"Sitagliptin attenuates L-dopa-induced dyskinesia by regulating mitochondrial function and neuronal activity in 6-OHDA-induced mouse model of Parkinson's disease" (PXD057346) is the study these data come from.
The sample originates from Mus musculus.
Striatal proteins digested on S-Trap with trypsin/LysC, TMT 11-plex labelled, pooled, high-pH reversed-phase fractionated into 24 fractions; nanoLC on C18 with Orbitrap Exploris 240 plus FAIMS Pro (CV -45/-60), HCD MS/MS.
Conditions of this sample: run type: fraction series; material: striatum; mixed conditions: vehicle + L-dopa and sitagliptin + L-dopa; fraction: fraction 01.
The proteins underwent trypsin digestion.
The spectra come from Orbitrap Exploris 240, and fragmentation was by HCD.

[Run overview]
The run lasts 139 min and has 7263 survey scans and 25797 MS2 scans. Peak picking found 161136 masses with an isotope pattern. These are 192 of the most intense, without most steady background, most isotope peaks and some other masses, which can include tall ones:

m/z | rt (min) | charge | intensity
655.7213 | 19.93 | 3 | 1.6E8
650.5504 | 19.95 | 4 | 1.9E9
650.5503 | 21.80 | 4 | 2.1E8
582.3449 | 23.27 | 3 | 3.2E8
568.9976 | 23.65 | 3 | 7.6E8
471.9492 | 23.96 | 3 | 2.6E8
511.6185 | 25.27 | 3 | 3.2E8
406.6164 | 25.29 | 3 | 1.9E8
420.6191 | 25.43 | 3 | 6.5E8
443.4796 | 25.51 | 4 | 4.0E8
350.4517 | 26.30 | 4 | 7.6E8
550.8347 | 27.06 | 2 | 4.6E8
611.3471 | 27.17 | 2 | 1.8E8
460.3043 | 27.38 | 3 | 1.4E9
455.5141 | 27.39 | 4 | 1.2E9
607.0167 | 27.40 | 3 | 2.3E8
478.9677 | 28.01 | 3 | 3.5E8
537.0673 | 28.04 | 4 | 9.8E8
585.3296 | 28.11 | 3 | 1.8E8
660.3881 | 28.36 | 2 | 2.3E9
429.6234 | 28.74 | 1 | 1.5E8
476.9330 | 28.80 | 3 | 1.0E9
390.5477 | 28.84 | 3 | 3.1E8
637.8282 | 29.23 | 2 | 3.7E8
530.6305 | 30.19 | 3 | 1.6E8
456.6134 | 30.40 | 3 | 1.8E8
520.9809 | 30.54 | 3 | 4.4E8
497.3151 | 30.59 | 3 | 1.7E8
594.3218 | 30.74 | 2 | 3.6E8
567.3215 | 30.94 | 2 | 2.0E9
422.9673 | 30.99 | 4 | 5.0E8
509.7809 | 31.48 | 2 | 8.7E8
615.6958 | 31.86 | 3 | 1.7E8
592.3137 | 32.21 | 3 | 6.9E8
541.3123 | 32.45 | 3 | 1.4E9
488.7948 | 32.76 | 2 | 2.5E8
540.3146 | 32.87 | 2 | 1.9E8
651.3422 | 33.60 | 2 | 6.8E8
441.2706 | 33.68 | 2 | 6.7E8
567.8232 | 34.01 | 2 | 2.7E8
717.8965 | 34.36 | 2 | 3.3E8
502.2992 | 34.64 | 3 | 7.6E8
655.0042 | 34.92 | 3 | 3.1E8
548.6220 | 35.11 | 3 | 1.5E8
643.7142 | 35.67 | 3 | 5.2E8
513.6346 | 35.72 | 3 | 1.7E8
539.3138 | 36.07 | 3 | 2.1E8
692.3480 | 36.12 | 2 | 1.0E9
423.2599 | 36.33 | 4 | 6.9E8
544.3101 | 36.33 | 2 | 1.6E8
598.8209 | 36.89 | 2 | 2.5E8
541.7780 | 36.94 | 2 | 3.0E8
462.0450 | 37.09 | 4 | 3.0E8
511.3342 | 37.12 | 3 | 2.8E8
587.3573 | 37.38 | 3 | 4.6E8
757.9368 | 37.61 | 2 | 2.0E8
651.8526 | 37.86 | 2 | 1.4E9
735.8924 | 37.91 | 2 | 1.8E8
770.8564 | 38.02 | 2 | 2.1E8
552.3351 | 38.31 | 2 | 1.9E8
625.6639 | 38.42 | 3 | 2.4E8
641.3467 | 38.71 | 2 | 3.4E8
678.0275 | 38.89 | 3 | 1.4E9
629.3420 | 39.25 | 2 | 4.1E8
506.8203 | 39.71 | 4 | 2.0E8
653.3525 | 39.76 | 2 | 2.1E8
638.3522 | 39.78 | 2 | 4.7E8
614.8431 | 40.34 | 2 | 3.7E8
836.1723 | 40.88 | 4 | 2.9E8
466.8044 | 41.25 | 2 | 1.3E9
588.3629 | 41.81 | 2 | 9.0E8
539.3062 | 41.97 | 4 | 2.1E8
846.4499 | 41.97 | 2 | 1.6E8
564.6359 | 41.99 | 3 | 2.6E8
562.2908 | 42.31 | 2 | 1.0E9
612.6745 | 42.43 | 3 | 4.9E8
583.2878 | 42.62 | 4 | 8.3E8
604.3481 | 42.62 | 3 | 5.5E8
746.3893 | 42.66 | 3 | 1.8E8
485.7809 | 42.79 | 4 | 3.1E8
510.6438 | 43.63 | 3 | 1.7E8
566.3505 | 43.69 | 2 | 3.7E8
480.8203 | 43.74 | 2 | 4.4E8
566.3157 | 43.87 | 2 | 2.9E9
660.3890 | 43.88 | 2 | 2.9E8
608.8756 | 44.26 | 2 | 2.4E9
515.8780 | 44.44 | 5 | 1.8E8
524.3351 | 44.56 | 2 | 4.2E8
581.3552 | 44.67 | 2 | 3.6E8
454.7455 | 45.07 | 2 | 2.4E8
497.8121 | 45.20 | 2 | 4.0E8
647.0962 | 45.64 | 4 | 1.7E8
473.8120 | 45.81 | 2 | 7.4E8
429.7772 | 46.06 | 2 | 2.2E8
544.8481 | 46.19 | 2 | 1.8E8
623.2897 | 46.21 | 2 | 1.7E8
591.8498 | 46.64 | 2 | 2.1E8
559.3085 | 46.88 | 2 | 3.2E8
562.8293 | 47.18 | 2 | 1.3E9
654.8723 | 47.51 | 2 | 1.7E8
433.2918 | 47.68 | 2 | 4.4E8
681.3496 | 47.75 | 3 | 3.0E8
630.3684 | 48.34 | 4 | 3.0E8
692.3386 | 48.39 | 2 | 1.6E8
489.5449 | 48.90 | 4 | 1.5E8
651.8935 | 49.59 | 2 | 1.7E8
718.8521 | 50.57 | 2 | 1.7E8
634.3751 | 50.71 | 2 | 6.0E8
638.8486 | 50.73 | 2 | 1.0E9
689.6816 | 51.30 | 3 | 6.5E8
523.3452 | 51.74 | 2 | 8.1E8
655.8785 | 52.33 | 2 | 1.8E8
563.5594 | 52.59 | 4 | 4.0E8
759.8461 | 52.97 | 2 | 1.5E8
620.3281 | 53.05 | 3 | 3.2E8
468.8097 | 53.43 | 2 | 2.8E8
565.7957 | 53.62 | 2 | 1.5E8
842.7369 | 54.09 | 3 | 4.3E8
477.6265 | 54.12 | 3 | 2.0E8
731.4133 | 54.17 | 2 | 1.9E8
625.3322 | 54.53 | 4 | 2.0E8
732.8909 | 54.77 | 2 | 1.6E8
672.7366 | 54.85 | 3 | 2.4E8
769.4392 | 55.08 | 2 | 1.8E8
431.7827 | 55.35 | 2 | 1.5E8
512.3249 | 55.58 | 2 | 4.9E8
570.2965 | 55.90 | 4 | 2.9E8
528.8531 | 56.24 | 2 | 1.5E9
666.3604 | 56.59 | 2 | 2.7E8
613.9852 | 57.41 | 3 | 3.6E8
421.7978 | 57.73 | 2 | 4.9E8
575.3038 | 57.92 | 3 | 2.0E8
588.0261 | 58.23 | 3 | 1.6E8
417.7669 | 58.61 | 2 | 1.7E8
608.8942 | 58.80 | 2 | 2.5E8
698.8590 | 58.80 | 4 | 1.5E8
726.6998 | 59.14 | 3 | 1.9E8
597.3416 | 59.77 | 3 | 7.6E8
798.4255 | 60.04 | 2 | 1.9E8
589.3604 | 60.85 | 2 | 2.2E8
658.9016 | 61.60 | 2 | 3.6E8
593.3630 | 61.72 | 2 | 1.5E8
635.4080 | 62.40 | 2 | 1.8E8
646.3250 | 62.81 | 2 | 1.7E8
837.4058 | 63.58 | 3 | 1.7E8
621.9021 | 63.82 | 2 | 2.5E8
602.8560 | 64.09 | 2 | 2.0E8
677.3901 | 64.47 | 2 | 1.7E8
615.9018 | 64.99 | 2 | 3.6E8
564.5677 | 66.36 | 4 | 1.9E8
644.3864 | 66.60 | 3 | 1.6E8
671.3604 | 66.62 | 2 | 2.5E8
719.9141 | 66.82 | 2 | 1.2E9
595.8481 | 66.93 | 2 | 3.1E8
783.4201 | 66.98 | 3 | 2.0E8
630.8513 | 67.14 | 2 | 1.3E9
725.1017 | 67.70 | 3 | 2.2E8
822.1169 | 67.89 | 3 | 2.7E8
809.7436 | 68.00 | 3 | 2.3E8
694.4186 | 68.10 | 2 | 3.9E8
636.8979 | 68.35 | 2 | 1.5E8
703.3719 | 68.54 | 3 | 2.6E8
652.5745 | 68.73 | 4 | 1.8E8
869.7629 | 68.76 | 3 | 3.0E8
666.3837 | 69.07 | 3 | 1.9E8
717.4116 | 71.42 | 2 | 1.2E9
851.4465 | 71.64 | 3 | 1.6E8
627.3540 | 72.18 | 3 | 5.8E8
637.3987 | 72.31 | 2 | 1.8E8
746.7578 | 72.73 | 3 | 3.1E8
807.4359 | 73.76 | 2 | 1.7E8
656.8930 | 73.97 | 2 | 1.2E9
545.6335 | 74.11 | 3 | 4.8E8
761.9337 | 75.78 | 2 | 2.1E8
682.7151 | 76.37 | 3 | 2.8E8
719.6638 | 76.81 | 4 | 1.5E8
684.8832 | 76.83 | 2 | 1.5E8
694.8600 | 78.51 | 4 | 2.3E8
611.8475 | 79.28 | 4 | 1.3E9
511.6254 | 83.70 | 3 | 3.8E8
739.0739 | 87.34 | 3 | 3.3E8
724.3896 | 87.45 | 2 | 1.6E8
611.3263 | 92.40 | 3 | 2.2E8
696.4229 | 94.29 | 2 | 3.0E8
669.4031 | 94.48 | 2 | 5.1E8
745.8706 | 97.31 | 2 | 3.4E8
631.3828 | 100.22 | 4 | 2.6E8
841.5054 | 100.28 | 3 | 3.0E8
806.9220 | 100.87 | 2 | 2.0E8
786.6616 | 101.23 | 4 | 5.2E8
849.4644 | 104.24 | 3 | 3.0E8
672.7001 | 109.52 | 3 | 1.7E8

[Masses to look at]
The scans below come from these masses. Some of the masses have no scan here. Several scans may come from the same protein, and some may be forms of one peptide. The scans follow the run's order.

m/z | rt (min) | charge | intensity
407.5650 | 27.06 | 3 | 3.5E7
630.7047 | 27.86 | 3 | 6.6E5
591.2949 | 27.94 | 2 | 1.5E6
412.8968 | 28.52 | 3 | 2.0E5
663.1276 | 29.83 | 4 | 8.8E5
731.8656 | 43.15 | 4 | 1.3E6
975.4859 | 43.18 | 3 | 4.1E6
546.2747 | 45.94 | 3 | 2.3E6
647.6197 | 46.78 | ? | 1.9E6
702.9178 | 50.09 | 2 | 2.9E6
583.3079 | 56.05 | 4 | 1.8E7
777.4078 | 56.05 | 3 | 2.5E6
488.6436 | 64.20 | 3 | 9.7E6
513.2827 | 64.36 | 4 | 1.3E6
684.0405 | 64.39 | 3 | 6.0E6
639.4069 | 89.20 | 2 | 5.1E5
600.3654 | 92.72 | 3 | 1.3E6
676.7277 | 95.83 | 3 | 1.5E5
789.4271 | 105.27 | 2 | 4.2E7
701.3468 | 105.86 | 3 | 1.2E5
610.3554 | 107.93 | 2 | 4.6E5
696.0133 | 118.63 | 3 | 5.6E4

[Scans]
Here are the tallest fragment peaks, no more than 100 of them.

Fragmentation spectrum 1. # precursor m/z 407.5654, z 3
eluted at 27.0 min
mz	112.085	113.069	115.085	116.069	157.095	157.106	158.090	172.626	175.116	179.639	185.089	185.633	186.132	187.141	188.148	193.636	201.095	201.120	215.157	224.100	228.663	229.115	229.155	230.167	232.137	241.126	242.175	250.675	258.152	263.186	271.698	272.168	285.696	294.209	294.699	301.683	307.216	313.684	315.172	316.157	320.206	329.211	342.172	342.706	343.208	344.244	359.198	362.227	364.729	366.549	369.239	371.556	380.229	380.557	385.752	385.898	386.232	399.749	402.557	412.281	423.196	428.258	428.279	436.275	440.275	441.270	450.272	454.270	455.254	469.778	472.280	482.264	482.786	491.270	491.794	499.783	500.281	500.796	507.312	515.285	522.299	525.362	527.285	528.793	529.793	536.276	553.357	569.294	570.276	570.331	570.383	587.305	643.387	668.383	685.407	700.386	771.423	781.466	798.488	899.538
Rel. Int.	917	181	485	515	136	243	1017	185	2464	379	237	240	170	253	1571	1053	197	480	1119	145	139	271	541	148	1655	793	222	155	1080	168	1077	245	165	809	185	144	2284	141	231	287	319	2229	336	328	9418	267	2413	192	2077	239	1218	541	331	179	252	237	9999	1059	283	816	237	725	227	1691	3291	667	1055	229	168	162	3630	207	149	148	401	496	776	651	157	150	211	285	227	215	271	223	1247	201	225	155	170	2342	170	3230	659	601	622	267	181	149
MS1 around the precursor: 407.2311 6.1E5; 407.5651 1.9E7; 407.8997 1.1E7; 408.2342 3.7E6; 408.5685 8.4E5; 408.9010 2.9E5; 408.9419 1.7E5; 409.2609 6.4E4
Match: [TMT6plex]-RALDLTM[Oxidation]R
P(correct): 0.99
Explained peaks: 112.085 (immonium R-NH3) | 157.106 (y1-H2O) | 158.090 (y1-NH3) | 175.116 (y1) | 193.636 (b1++) | 229.155 (b2++) | 230.167 (whole tag) | 258.152 (y2-CH4SO) | 285.696 (b3++) | 343.208 (b4++) | 359.198 (y3-CH4SO) | 386.232 (prec-CH4SO+++) | 399.749 (b5++) | 423.196 (y3) | 440.275 (b2-NH3) | 441.270 (b6-H2O++) | 450.272 (b6++) | 472.280 (y4-CH4SO) | 536.276 (y4) | 553.357 (b3-NH3) | 570.383 (b3) | 587.305 (y5-CH4SO) | 668.383 (b4-NH3) | 685.407 (b4) | 700.386 (y6-CH4SO) | 771.423 (y7-CH4SO) | 781.466 (b5-NH3) | 798.488 (b5) | 899.538 (b6)

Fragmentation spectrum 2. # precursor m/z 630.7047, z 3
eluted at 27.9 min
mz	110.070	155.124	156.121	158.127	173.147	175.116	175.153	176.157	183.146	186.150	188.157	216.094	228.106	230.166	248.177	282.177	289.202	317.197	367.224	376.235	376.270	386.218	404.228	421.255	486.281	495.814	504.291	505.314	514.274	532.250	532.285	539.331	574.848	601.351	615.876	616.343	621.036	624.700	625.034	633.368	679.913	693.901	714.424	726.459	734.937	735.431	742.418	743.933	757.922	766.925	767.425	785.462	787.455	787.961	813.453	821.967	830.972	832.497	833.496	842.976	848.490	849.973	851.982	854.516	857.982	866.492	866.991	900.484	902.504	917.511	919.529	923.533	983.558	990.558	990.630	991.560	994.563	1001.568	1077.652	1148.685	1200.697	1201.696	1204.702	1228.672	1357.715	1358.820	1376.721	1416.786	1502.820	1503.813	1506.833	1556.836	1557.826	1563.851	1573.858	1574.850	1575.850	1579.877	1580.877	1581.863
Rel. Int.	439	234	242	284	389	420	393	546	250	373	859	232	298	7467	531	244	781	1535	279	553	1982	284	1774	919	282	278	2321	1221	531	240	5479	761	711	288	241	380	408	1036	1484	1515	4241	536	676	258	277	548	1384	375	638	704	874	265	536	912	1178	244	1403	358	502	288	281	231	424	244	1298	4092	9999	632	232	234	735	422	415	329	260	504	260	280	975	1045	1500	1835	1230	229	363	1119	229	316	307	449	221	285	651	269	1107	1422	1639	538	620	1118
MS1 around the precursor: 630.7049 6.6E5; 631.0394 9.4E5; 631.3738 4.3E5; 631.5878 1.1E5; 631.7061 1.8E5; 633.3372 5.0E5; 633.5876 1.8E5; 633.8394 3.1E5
Match: [TMT6plex]-SSQPLASK[TMT6plex]QEK[TMT6plex]
P(correct): 0.99
Explained peaks: 230.166 (whole tag) | 282.177 (PLA internal) | 289.202 (a1) | 317.197 (b1) | 376.235 (a2) | 376.270 (y1) | 386.218 (b2-H2O) | 404.228 (b2) | 495.814 (y4++) | 504.291 (a3) | 505.314 (y2) | 514.274 (b3-H2O) | 532.285 (b3) | 539.331 (y5++) | 574.848 (y6++) | 616.343 (y3-NH3) | 624.700 (prec-H2O+++) | 625.034 (prec-NH3+++) | 633.368 (y3) | 679.913 (y8++) | 714.424 (a5) | 726.459 (PLASK[TMT6plex] internal) | 734.937 (y9-H2O++) | 735.431 (y9-NH3++) | 742.418 (b5) | 757.922 (b10++) | 785.462 (a6) | 787.455 (y10++) | 787.961 (y10++ 13C) | 813.453 (b6) | 854.516 (PLASK[TMT6plex]Q internal) | 900.484 (b7) | 1077.652 (y5) | 1148.685 (y6) | 1358.820 (y8)

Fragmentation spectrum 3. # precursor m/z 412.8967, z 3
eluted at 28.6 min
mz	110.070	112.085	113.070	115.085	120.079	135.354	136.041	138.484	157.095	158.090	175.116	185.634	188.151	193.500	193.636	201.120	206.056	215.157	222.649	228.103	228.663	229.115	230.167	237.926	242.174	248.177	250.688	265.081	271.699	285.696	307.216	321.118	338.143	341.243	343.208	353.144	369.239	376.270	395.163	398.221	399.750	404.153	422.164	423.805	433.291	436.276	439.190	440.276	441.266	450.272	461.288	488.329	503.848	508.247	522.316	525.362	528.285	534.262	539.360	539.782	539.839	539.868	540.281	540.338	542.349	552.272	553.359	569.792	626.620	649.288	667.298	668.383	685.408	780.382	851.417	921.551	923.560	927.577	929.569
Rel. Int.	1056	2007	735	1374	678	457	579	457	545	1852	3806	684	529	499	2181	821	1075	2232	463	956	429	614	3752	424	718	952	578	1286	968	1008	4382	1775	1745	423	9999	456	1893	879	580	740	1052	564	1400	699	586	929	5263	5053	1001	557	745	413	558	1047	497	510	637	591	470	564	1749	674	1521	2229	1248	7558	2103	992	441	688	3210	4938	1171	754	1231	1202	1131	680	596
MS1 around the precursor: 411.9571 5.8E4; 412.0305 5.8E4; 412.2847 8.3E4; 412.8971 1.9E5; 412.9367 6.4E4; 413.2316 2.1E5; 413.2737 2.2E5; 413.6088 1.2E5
Compared with scan 1, the neutral mass is about 15.99 Da heavier. The peaks in common include scan 1's b1++, b3++, b4, b4++, b5++, b6++ and y1. Moved by the same mass: scan 1's y3 to 439.190, y4 to 552.272.
Match: [TMT6plex]-RALDLTM[Dioxidation]R
P(correct): 0.90
Explained peaks: 112.085 (immonium R-NH3) | 158.090 (y1-NH3) | 175.116 (y1) | 193.636 (b1++) | 201.120 (LD-CO internal) | 229.115 (LD internal) | 230.167 (whole tag) | 265.081 (TM[Dioxidation] internal) | 285.696 (b3++) | 321.118 (y2-NH3) | 338.143 (y2) | 343.208 (b4++) | 399.750 (b5++) | 422.164 (y3-NH3) | 439.190 (y3) | 440.276 (b2-NH3) | 441.266 (b6-H2O++) | 450.272 (b6++) | 534.262 (y4-H2O) | 552.272 (y4) | 553.359 (b3-NH3) | 649.288 (y5-H2O) | 667.298 (y5) | 668.383 (b4-NH3) | 685.408 (b4) | 780.382 (y6) | 851.417 (y7)

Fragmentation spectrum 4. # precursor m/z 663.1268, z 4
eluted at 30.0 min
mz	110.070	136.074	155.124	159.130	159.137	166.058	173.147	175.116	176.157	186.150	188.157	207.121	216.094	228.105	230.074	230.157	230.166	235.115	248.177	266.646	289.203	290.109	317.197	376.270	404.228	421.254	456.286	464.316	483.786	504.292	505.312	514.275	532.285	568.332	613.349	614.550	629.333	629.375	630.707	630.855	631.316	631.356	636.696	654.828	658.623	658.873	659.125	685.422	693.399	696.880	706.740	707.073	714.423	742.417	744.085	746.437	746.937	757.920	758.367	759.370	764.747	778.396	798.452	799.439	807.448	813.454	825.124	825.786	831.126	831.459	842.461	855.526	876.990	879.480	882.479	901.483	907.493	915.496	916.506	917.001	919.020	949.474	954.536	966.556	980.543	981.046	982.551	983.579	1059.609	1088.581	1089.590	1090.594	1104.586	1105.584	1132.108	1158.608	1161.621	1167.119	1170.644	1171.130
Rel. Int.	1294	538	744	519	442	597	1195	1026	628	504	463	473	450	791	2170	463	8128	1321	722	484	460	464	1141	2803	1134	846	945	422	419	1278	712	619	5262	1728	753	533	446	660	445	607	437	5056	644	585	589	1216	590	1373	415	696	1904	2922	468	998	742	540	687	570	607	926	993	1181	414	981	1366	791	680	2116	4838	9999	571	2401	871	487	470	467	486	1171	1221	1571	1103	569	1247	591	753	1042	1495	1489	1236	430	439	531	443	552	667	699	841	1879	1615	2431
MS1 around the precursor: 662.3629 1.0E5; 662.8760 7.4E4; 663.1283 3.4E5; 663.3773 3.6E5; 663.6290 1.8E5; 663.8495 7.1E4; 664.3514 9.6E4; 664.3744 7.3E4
Against scan 2, this peptide measures about 759.39 Da heavier. Shared peaks include scan 2's b1, b2, b3, b5, b6, b10++, y1 and y2. Moved by the same mass, divided by the ion's charge: that scan's y5++ to 919.020 (y10++ here), y6++ to 954.536 (y11++ here), y8++ to 1059.609 (y13++ here).
Match: [TMT6plex]-SSQPLASK[TMT6plex]QEK[TMT6plex]DGTEK[TMT6plex]
P(correct): 0.99
Explained peaks: 230.166 (whole tag) | 289.203 (a1) | 317.197 (b1) | 376.270 (y1) | 404.228 (b2) | 504.292 (a3) | 505.312 (y2) | 514.275 (b3-H2O) | 532.285 (b3) | 568.332 (y6++) | 629.333 (b4) | 629.375 (b8++) | 631.356 (K[TMT6plex]DGT internal) | 636.696 (y11+++) | 658.623 (prec-H2O++++) | 658.873 (prec-NH3++++) | 659.125 (prec-NH3++++ 13C) | 693.399 (b9++) | 696.880 (y8++) | 706.740 (y13+++) | 707.073 (y13+++ 13C) | 714.423 (a5) | 742.417 (b5) | 757.920 (b10++) | 778.396 (y5) | 813.454 (b6) | 882.479 (b7-H2O) | 919.020 (y10++) | 954.536 (y11++) | 1059.609 (y13++)

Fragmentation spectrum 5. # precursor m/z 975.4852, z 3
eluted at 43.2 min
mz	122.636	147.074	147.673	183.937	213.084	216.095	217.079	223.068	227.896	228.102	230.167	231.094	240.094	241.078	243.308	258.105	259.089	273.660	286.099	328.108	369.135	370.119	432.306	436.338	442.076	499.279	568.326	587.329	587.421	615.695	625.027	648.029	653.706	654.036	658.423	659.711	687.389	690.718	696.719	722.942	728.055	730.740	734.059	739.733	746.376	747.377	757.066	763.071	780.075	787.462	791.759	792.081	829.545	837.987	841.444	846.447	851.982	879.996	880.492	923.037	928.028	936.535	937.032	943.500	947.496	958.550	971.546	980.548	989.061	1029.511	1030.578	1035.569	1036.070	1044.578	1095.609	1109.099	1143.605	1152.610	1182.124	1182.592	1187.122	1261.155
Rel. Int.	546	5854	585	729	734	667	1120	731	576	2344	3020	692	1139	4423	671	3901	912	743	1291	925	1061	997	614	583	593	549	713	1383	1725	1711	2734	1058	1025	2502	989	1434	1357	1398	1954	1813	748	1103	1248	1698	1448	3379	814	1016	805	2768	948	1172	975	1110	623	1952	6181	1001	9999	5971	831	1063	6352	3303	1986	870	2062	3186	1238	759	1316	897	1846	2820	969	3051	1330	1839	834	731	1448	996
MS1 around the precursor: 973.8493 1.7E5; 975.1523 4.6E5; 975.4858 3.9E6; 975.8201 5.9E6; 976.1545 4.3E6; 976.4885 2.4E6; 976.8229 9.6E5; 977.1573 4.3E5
Match: [TMT6plex]-K[TMT6plex]LEK[TMT6plex]EEEEGISQESSEEEQ
P(correct): 0.99
Explained peaks: 147.074 (y1) | 216.095 (SQ internal) | 217.079 (ES internal) | 230.167 (whole tag) | 258.105 (y2-H2O) | 259.089 (y2-NH3) | 587.421 (b1) | 658.423 (b5++) | 722.942 (b6++) | 787.462 (b7++) | 829.545 (b3) | 851.982 (b8++) | 880.492 (b9++) | 928.028 (b10-H2O++) | 937.032 (b10++) | 971.546 (b11-H2O++) | 980.548 (b11++) | 1035.569 (b12-H2O++) | 1036.070 (b12-NH3++) | 1044.578 (b12++) | 1109.099 (b13++) | 1143.605 (b14-H2O++) | 1152.610 (b14++) | 1187.122 (b15-H2O++)

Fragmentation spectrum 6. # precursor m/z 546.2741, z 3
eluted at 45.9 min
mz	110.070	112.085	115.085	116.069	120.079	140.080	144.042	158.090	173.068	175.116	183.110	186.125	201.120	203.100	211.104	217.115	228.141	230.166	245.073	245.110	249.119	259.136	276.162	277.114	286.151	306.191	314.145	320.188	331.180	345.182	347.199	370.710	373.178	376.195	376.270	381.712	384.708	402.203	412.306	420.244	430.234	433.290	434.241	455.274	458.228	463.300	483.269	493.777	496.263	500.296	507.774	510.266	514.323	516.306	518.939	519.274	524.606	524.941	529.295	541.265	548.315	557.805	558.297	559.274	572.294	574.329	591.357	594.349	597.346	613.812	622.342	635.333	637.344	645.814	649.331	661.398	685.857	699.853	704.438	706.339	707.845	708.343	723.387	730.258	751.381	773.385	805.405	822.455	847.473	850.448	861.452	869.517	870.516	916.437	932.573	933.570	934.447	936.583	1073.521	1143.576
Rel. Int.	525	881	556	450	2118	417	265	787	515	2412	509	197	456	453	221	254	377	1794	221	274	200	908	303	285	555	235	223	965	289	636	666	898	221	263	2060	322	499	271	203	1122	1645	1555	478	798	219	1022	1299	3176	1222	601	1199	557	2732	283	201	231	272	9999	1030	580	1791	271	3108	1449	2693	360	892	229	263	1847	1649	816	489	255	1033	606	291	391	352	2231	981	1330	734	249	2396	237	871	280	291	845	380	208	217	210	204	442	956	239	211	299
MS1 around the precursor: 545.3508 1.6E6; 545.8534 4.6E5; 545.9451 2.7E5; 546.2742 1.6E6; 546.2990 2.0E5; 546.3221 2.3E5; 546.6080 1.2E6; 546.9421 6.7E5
Match: [TMT6plex]-D[Dehydrated]GVREVFEM[Oxidation]ATR
P(correct): 0.85
Explained peaks: 112.085 (immonium R-NH3) | 120.079 (immonium F) | 158.090 (y1-NH3) | 175.116 (y1) | 230.166 (whole tag) | 259.136 (y2-NH3) | 276.162 (y2) | 320.188 (b4++) | 347.199 (y3) | 376.195 (b5-NH3++) | 384.708 (b5++) | 430.234 (y4-CH4SO) | 434.241 (b6++) | 455.274 (a3) | 483.269 (b3) | 507.774 (b7++) | 524.941 (prec-CH4SO+++) | 559.274 (y5-CH4SO) | 572.294 (b8++) | 622.342 (b4-NH3) | 645.814 (b9++) | 706.339 (y6-CH4SO) | 751.381 (b5-NH3) | 805.405 (y7-CH4SO) | 850.448 (b6-NH3) | 934.447 (y8-CH4SO) | 1143.576 (b8)

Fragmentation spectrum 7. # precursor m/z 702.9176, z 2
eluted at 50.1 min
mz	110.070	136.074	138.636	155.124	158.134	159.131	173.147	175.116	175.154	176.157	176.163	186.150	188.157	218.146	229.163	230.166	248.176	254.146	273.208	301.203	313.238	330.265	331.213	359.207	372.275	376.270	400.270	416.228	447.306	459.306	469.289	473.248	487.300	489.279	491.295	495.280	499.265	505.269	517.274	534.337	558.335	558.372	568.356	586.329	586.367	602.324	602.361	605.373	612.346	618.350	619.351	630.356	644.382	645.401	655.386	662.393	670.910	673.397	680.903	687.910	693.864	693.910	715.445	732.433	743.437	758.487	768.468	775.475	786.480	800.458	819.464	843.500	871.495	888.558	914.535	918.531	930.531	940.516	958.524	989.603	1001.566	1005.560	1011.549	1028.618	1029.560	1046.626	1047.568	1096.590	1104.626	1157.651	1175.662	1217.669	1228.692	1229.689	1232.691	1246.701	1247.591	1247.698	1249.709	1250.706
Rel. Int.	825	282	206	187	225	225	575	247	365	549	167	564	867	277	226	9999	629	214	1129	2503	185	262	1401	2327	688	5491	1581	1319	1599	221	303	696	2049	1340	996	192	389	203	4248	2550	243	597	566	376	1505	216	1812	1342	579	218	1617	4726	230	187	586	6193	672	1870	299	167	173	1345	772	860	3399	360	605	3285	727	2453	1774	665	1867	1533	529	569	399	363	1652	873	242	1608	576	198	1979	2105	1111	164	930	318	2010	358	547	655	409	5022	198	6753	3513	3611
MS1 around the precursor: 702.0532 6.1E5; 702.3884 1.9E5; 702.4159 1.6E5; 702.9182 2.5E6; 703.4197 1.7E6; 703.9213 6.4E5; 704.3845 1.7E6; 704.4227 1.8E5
Match: [TMT6plex]-EGTLLGASAK[TMT6plex]
P(correct): 0.99
Explained peaks: 230.166 (whole tag) | 331.213 (a1) | 359.207 (b1) | 376.270 (y1) | 416.228 (b2) | 447.306 (y2) | 489.279 (a3) | 499.265 (b3-H2O) | 517.274 (b3) | 534.337 (y3) | 602.361 (a4) | 605.373 (y4) | 612.346 (b4-H2O) | 630.356 (b4) | 644.382 (y5-H2O) | 662.393 (y5) | 693.910 (prec-H2O++) | 715.445 (a5) | 743.437 (b5) | 775.475 (y6) | 800.458 (b6) | 843.500 (a7) | 871.495 (b7) | 888.558 (y7) | 930.531 (a8) | 940.516 (b8-H2O) | 958.524 (b8) | 989.603 (y8) | 1001.566 (a9) | 1011.549 (b9-H2O) | 1028.618 (y9-H2O) | 1029.560 (b9) | 1046.626 (y9)

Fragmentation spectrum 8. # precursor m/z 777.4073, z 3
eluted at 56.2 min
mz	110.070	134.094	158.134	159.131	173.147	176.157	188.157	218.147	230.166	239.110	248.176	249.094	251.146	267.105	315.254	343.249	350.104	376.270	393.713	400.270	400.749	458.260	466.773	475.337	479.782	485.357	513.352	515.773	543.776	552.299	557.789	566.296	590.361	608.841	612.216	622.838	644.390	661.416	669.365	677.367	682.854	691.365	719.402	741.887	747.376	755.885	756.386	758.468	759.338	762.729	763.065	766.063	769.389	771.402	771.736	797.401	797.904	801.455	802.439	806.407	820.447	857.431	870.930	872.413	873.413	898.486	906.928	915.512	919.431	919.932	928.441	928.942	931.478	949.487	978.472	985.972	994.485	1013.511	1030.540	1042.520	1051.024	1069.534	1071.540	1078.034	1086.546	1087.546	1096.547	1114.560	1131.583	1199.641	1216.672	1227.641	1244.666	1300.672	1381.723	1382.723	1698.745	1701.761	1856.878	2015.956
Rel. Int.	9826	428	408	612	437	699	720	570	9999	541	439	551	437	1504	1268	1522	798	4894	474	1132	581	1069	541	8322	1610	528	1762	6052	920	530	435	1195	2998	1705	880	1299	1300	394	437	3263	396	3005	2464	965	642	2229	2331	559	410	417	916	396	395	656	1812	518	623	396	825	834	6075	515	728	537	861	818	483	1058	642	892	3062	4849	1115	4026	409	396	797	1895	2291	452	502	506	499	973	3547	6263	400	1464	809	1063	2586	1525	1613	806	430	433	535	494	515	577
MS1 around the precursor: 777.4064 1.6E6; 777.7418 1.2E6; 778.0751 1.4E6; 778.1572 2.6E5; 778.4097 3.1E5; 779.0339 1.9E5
Match: [TMT6plex]-LGLMRDDTLHETEDVK[TMT6plex]
P(correct): 0.99
Explained peaks: 110.070 (immonium H) | 230.166 (whole tag) | 239.110 (HE-CO internal) | 249.094 (HE-H2O internal) | 251.146 (LH internal) | 267.105 (HE internal) | 315.254 (a1) | 343.249 (b1) | 376.270 (y1) | 400.270 (b2) | 400.749 (b5++) | 458.260 (b6++) | 475.337 (y2) | 485.357 (a3) | 513.352 (b3) | 515.773 (b7++) | 543.776 (y7++) | 566.296 (b8++) | 590.361 (y3) | 622.838 (b9++) | 644.390 (b4) | 682.854 (b10-NH3++) | 691.365 (b10++) | 719.402 (y4) | 747.376 (b11-NH3++) | 755.885 (b11++) | 756.386 (b11++ 13C) | 771.402 (prec-H2O+++) | 771.736 (prec-NH3+++) | 797.401 (b12-H2O++) | 797.904 (b12-H2O++ 13C) | 802.439 (y5-H2O) | 806.407 (b12++) | 820.447 (y5) | 870.930 (b13++) | 898.486 (b6-NH3) | 915.512 (b6) | 919.431 (b14-H2O++) | 919.932 (b14-NH3++) | 928.441 (b14++) | 928.942 (b14++ 13C) | 931.478 (y6-H2O) | 949.487 (y6) | 985.972 (y15-NH3++) | 994.485 (y15++) | 1013.511 (b7-NH3) | 1030.540 (b7) | 1086.546 (y7) | 1114.560 (b8-NH3) | 1131.583 (b8) | 1216.672 (a9) | 1227.641 (b9-NH3) | 1244.666 (b9) | 1300.672 (y9) | 1381.723 (b10) | 1382.723 (b10 13C)

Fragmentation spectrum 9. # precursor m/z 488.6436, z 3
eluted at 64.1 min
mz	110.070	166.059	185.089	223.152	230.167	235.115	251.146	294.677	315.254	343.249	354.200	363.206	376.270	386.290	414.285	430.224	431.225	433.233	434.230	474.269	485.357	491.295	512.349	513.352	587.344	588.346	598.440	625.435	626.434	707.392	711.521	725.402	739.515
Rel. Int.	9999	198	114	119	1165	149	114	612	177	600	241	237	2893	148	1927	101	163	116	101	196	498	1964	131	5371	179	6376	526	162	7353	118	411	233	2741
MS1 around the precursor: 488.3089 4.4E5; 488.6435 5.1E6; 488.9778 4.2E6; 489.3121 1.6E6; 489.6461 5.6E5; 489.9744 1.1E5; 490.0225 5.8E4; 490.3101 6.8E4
Match: [TMT6plex]-LAVLLHPDK[TMT6plex]
P(correct): 0.99
Explained peaks: 110.070 (immonium H) | 223.152 (LH-CO internal) | 230.167 (whole tag) | 235.115 (HP internal) | 251.146 (LH internal) | 294.677 (y3++) | 315.254 (a1) | 343.249 (b1) | 354.200 (y4-H2O++) | 363.206 (y4++) | 376.270 (y1) | 386.290 (a2) | 414.285 (b2) | 474.269 (y2-NH3) | 485.357 (a3) | 491.295 (y2) | 513.352 (b3) | 588.346 (y3) | 598.440 (a4) | 626.434 (b4) | 707.392 (y4-H2O) | 711.521 (a5) | 725.402 (y4) | 739.515 (b5)

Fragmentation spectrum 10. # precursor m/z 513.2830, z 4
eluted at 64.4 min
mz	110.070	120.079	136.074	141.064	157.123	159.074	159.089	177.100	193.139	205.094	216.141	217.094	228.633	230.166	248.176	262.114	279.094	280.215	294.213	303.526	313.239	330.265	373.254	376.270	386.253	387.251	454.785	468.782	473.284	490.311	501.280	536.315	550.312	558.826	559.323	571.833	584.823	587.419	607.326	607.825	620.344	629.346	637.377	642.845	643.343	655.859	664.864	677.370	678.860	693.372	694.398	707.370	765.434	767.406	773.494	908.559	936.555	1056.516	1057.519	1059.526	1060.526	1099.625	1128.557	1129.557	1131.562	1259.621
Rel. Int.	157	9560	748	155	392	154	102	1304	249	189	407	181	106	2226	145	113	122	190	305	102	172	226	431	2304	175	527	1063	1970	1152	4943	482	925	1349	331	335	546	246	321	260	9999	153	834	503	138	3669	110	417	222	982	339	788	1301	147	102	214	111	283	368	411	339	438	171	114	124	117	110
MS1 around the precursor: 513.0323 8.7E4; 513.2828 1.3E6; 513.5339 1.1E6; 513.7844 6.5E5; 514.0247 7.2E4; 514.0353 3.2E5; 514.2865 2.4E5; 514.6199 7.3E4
Match: [TMT6plex]-K[TMT6plex]WYYN[Deamidated]AAGFNK[TMT6plex]
P(correct): 0.99
Explained peaks: 120.079 (immonium F) | 136.074 (immonium Y) | 159.089 (immonium W) | 177.100 (GF-CO internal) | 205.094 (GF internal) | 230.166 (whole tag) | 262.114 (FN internal) | 279.094 (YN[Deamidated] internal) | 294.213 (b1++) | 376.270 (y1) | 387.251 (b2++) | 468.782 (b3++) | 473.284 (y2-NH3) | 490.311 (y2) | 550.312 (b4++) | 587.419 (b1) | 607.825 (b5++) | 637.377 (y3) | 643.343 (b6++) | 677.370 (y4-NH3) | 678.860 (b7++) | 694.398 (y4) | 707.370 (b8++) | 765.434 (y5) | 773.494 (b2) | 908.559 (a3) | 936.555 (b3) | 1099.625 (b4)

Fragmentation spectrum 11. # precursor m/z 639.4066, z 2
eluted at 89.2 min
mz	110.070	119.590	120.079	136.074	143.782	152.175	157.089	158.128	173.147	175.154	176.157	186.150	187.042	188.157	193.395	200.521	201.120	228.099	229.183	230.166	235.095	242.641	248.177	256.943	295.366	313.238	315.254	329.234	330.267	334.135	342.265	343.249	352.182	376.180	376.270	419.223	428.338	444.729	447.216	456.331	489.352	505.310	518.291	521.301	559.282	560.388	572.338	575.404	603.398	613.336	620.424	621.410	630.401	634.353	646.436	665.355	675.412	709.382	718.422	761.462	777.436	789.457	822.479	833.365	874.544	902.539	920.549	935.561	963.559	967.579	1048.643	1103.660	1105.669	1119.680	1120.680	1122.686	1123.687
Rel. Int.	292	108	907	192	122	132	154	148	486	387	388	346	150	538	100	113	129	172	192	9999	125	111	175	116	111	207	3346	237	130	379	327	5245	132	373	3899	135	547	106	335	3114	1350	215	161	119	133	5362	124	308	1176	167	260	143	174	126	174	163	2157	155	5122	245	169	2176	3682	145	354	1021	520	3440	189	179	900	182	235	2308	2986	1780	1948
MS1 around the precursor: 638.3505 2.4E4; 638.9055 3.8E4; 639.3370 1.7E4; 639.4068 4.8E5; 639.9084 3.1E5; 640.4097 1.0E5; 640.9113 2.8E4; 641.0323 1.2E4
Match: [TMT6plex]-IIFDALK[TMT6plex]
P(correct): 0.99
Explained peaks: 120.079 (immonium F) | 230.166 (whole tag) | 315.254 (a1) | 334.135 (FDA internal) | 343.249 (b1) | 376.180 (IFD internal) | 376.270 (y1) | 428.338 (a2) | 447.216 (IFDA internal) | 456.331 (b2) | 489.352 (y2) | 560.388 (y3) | 575.404 (a3) | 603.398 (b3) | 630.401 (prec-H2O++) | 675.412 (y4) | 718.422 (b4) | 761.462 (a5) | 789.457 (b5) | 822.479 (y5) | 874.544 (a6) | 902.539 (b6) | 935.561 (y6)

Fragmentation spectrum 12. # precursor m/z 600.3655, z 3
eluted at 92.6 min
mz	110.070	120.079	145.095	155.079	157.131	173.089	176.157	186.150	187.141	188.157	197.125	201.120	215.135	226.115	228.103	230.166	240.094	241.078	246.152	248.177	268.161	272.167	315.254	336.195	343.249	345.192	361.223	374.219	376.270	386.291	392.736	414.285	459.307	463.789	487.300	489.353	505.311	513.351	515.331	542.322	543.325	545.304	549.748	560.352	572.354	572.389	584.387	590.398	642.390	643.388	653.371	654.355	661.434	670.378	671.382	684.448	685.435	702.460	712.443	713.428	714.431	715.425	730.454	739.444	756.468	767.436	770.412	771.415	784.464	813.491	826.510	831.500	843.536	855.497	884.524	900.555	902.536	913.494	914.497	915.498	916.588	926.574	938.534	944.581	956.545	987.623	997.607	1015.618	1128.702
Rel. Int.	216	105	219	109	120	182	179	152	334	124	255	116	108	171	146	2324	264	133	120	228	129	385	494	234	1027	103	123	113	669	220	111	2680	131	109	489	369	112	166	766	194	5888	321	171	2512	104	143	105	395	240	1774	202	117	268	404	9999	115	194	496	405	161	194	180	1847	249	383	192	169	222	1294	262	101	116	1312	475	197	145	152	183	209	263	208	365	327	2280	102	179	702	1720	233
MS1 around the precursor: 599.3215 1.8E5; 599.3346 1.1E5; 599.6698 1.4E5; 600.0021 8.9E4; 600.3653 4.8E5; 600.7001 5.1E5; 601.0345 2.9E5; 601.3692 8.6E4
Match: unidentified

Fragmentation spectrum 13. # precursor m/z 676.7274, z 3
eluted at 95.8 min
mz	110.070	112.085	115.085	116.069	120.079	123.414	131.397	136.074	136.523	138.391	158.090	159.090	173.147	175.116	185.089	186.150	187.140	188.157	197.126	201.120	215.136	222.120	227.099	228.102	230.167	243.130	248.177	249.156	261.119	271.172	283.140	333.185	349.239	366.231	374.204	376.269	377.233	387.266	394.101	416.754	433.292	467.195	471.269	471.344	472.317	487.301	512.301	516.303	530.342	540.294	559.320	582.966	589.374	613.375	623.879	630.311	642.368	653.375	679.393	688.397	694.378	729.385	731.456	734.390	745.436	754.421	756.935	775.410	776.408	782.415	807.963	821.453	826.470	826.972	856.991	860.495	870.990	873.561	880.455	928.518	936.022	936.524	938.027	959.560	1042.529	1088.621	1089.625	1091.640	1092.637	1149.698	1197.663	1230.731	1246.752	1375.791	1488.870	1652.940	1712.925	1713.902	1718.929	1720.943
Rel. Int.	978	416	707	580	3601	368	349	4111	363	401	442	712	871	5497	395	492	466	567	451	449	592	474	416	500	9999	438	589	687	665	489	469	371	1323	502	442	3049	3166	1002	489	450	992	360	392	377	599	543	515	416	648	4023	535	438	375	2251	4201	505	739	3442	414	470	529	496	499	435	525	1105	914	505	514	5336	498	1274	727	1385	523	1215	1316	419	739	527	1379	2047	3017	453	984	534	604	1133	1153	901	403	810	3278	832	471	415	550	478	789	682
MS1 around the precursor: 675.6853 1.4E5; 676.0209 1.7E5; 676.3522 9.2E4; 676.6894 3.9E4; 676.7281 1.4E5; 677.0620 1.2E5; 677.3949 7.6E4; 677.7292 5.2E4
Match: [TMT6plex]-FYLEPYLK[TMT6plex]EVIR
P(correct): 0.99
Explained peaks: 112.085 (immonium R-NH3) | 120.079 (immonium F) | 136.074 (immonium Y) | 158.090 (y1-NH3) | 175.116 (y1) | 215.136 (LE-CO internal) | 227.099 (EP internal) | 230.167 (whole tag) | 243.130 (LE internal) | 261.119 (PY internal) | 271.172 (y2-NH3) | 349.239 (a1) | 374.204 (PYL internal) | 377.233 (b1) | 387.266 (y3) | 471.344 (LK[TMT6plex] internal) | 487.301 (K[TMT6plex]E internal) | 512.301 (a2) | 516.303 (y4) | 540.294 (b2) | 623.879 (y8++) | 653.375 (b3) | 679.393 (y9-H2O++) | 688.397 (y9++) | 731.456 (PYLK[TMT6plex] internal) | 754.421 (a4) | 756.935 (b8++) | 782.415 (b4) | 821.453 (b9++) | 826.470 (y11++) | 826.972 (y11++ 13C) | 860.495 (PYLK[TMT6plex]E internal) | 870.990 (b10++) | 873.561 (y5) | 959.560 (PYLK[TMT6plex]EV internal) | 1042.529 (b6) | 1149.698 (y7) | 1246.752 (y8) | 1375.791 (y9) | 1488.870 (y10)

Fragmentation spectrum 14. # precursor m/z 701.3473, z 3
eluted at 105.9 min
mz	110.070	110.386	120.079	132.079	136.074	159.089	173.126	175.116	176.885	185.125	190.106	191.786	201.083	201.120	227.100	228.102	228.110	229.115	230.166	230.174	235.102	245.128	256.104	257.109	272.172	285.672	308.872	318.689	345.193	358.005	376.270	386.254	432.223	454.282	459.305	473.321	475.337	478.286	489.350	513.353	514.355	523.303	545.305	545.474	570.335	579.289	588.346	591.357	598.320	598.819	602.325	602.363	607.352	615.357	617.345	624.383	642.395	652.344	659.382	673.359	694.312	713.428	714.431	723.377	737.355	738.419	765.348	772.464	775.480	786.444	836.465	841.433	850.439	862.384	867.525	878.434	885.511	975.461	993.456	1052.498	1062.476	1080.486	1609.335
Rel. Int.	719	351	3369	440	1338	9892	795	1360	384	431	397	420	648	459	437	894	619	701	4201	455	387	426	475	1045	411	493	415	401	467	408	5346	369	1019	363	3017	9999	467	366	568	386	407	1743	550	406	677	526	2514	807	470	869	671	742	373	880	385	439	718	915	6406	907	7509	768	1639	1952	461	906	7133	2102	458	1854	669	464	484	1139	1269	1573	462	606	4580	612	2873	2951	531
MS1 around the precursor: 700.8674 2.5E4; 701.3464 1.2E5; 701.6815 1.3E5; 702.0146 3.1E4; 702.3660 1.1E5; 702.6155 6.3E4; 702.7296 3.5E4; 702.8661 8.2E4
Match: [TMT6plex]-DSFDALDSWLAEM[Oxidation]K[TMT6plex]
P(correct): 0.99
Explained peaks: 120.079 (immonium F) | 159.089 (immonium W) | 185.125 (AL internal) | 201.083 (AE internal) | 201.120 (LD-CO internal) | 229.115 (LD internal) | 230.166 (whole tag) | 235.102 (SF internal) | 345.193 (b1) | 376.270 (y1) | 432.223 (b2) | 459.305 (y2-CH4SO) | 523.303 (y2) | 579.289 (b3) | 588.346 (y3-CH4SO) | 652.344 (y3) | 659.382 (y4-CH4SO) | 694.312 (b4) | 723.377 (y4) | 737.355 (a5) | 765.348 (b5) | 772.464 (y5-CH4SO) | 836.465 (y5) | 850.439 (a6) | 878.434 (b6) | 993.456 (b7) | 1052.498 (a8) | 1062.476 (b8-H2O) | 1080.486 (b8)

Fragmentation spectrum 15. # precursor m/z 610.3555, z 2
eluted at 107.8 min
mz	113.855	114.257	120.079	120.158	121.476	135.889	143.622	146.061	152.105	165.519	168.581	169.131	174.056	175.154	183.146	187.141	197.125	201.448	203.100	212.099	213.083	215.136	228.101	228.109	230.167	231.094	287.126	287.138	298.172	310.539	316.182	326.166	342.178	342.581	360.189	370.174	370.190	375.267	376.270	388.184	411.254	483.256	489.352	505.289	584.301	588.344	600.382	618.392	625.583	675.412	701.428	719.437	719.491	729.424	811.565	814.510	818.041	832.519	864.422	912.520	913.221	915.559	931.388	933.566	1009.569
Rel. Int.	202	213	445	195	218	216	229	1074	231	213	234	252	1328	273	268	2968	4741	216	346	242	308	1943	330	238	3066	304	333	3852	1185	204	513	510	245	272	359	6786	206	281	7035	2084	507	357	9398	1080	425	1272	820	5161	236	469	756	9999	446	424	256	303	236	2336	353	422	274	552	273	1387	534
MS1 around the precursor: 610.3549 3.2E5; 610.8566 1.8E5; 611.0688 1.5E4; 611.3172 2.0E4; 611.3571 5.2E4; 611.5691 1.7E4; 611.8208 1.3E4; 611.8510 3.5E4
Match: [Acetyl]-MITLTELK[TMT6plex]
P(correct): 0.99
Explained peaks: 146.061 (a1) | 174.056 (b1) | 187.141 (IT-CO internal) | 197.125 (IT-H2O internal) | 203.100 (TE-CO internal) | 213.083 (TE-H2O internal) | 215.136 (IT internal) | 230.167 (whole tag) | 231.094 (TE internal) | 287.138 (b2) | 298.172 (TLT-H2O internal) | 316.182 (TLT internal) | 360.189 (a3) | 370.174 (b3-H2O) | 376.270 (y1) | 388.184 (b3) | 483.256 (b4-H2O) | 489.352 (y2) | 584.301 (b5-H2O) | 600.382 (y3-H2O) | 618.392 (y3) | 701.428 (y4-H2O) | 719.437 (y4) | 814.510 (y5-H2O) | 832.519 (y5) | 915.559 (y6-H2O) | 933.566 (y6)

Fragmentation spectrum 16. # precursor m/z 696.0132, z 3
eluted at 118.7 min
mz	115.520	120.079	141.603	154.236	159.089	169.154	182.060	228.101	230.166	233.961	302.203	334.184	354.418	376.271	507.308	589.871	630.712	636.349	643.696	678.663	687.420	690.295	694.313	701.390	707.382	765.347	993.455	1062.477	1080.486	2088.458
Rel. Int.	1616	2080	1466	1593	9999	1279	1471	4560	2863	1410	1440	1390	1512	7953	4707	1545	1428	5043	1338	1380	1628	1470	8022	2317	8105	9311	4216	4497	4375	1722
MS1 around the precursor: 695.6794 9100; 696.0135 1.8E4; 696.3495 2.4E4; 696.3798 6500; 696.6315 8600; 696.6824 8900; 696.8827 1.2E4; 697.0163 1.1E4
Compared with scan 14, the neutral mass is about 16.00 Da lighter. Recurring here: that scan's b4, b5, b7, b8 and y1. Shifted by that mass: scan 14's y2 to 507.308, y3 to 636.349, y4 to 707.382.
Match: [TMT6plex]-DSFDALDSWLAEMK[TMT6plex]
P(correct): 0.99
Explained peaks: 120.079 (immonium F) | 159.089 (immonium W) | 230.166 (whole tag) | 376.271 (y1) | 507.308 (y2) | 636.349 (y3) | 694.313 (b4) | 707.382 (y4) | 765.347 (b5) | 993.455 (b7) | 1062.477 (b8-H2O) | 1080.486 (b8)

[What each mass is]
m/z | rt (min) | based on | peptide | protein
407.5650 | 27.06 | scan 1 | [TMT6plex]-RALDLTM[Oxidation]R | Uqcrb
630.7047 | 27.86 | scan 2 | [TMT6plex]-SSQPLASK[TMT6plex]QEK[TMT6plex] | Hmga1
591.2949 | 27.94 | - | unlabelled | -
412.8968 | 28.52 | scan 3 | [TMT6plex]-RALDLTM[Dioxidation]R | Uqcrb
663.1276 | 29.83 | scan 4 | [TMT6plex]-SSQPLASK[TMT6plex]QEK[TMT6plex]DGTEK[TMT6plex] | Hmga1
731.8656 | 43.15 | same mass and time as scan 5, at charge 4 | [TMT6plex]-K[TMT6plex]LEK[TMT6plex]EEEEGISQESSEEEQ | Hmga1
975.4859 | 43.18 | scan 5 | [TMT6plex]-K[TMT6plex]LEK[TMT6plex]EEEEGISQESSEEEQ | Hmga1
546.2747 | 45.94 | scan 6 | [TMT6plex]-D[Dehydrated]GVREVFEM[Oxidation]ATR | Rhoa
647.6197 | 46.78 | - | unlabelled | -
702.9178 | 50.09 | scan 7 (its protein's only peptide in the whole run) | [TMT6plex]-EGTLLGASAK[TMT6plex] | Igsf9b (rests on one peptide)
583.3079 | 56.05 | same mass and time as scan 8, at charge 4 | [TMT6plex]-LGLMRDDTLHETEDVK[TMT6plex] | Uqcrb
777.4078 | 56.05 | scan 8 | [TMT6plex]-LGLMRDDTLHETEDVK[TMT6plex] | Uqcrb
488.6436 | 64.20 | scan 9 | [TMT6plex]-LAVLLHPDK[TMT6plex] | Dnajc27
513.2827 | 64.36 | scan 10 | [TMT6plex]-K[TMT6plex]WYYN[Deamidated]AAGFNK[TMT6plex] | Uqcrb
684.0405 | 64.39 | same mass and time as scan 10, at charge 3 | [TMT6plex]-K[TMT6plex]WYYN[Deamidated]AAGFNK[TMT6plex] | Uqcrb
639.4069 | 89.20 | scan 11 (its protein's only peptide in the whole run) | [TMT6plex]-IIFDALK[TMT6plex] | Macf1 (rests on one peptide)
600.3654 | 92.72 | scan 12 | unlabelled | -
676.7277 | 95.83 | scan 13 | [TMT6plex]-FYLEPYLK[TMT6plex]EVIR | Uqcrb
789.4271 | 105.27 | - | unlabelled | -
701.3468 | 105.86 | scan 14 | [TMT6plex]-DSFDALDSWLAEM[Oxidation]K[TMT6plex] | Dnajc27
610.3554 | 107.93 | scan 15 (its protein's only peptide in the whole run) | [Acetyl]-MITLTELK[TMT6plex] | Lrrc8b (rests on one peptide)
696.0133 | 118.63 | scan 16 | [TMT6plex]-DSFDALDSWLAEMK[TMT6plex] | Dnajc27

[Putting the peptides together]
- Scans 1, 3, 8, 10 and 13: 4 peptides of Cytochrome b-c1 complex subunit 7 (Uqcrb, Q9D855). These scans cover residues 19-45, 65-72 and 89-100 of its 111 residues.
- Scans 2, 4 and 5: 3 peptides of High mobility group protein HMG-I/HMG-Y (Hmga1, P17095). These scans cover residues 8-23 and 89-107 of its 107 residues.
- Scans 9, 14 and 16: 2 peptides of DnaJ homolog subfamily C member 27 (Dnajc27, Q8CFP6). These scans cover residues 102-115 and 240-248 of its 273 residues.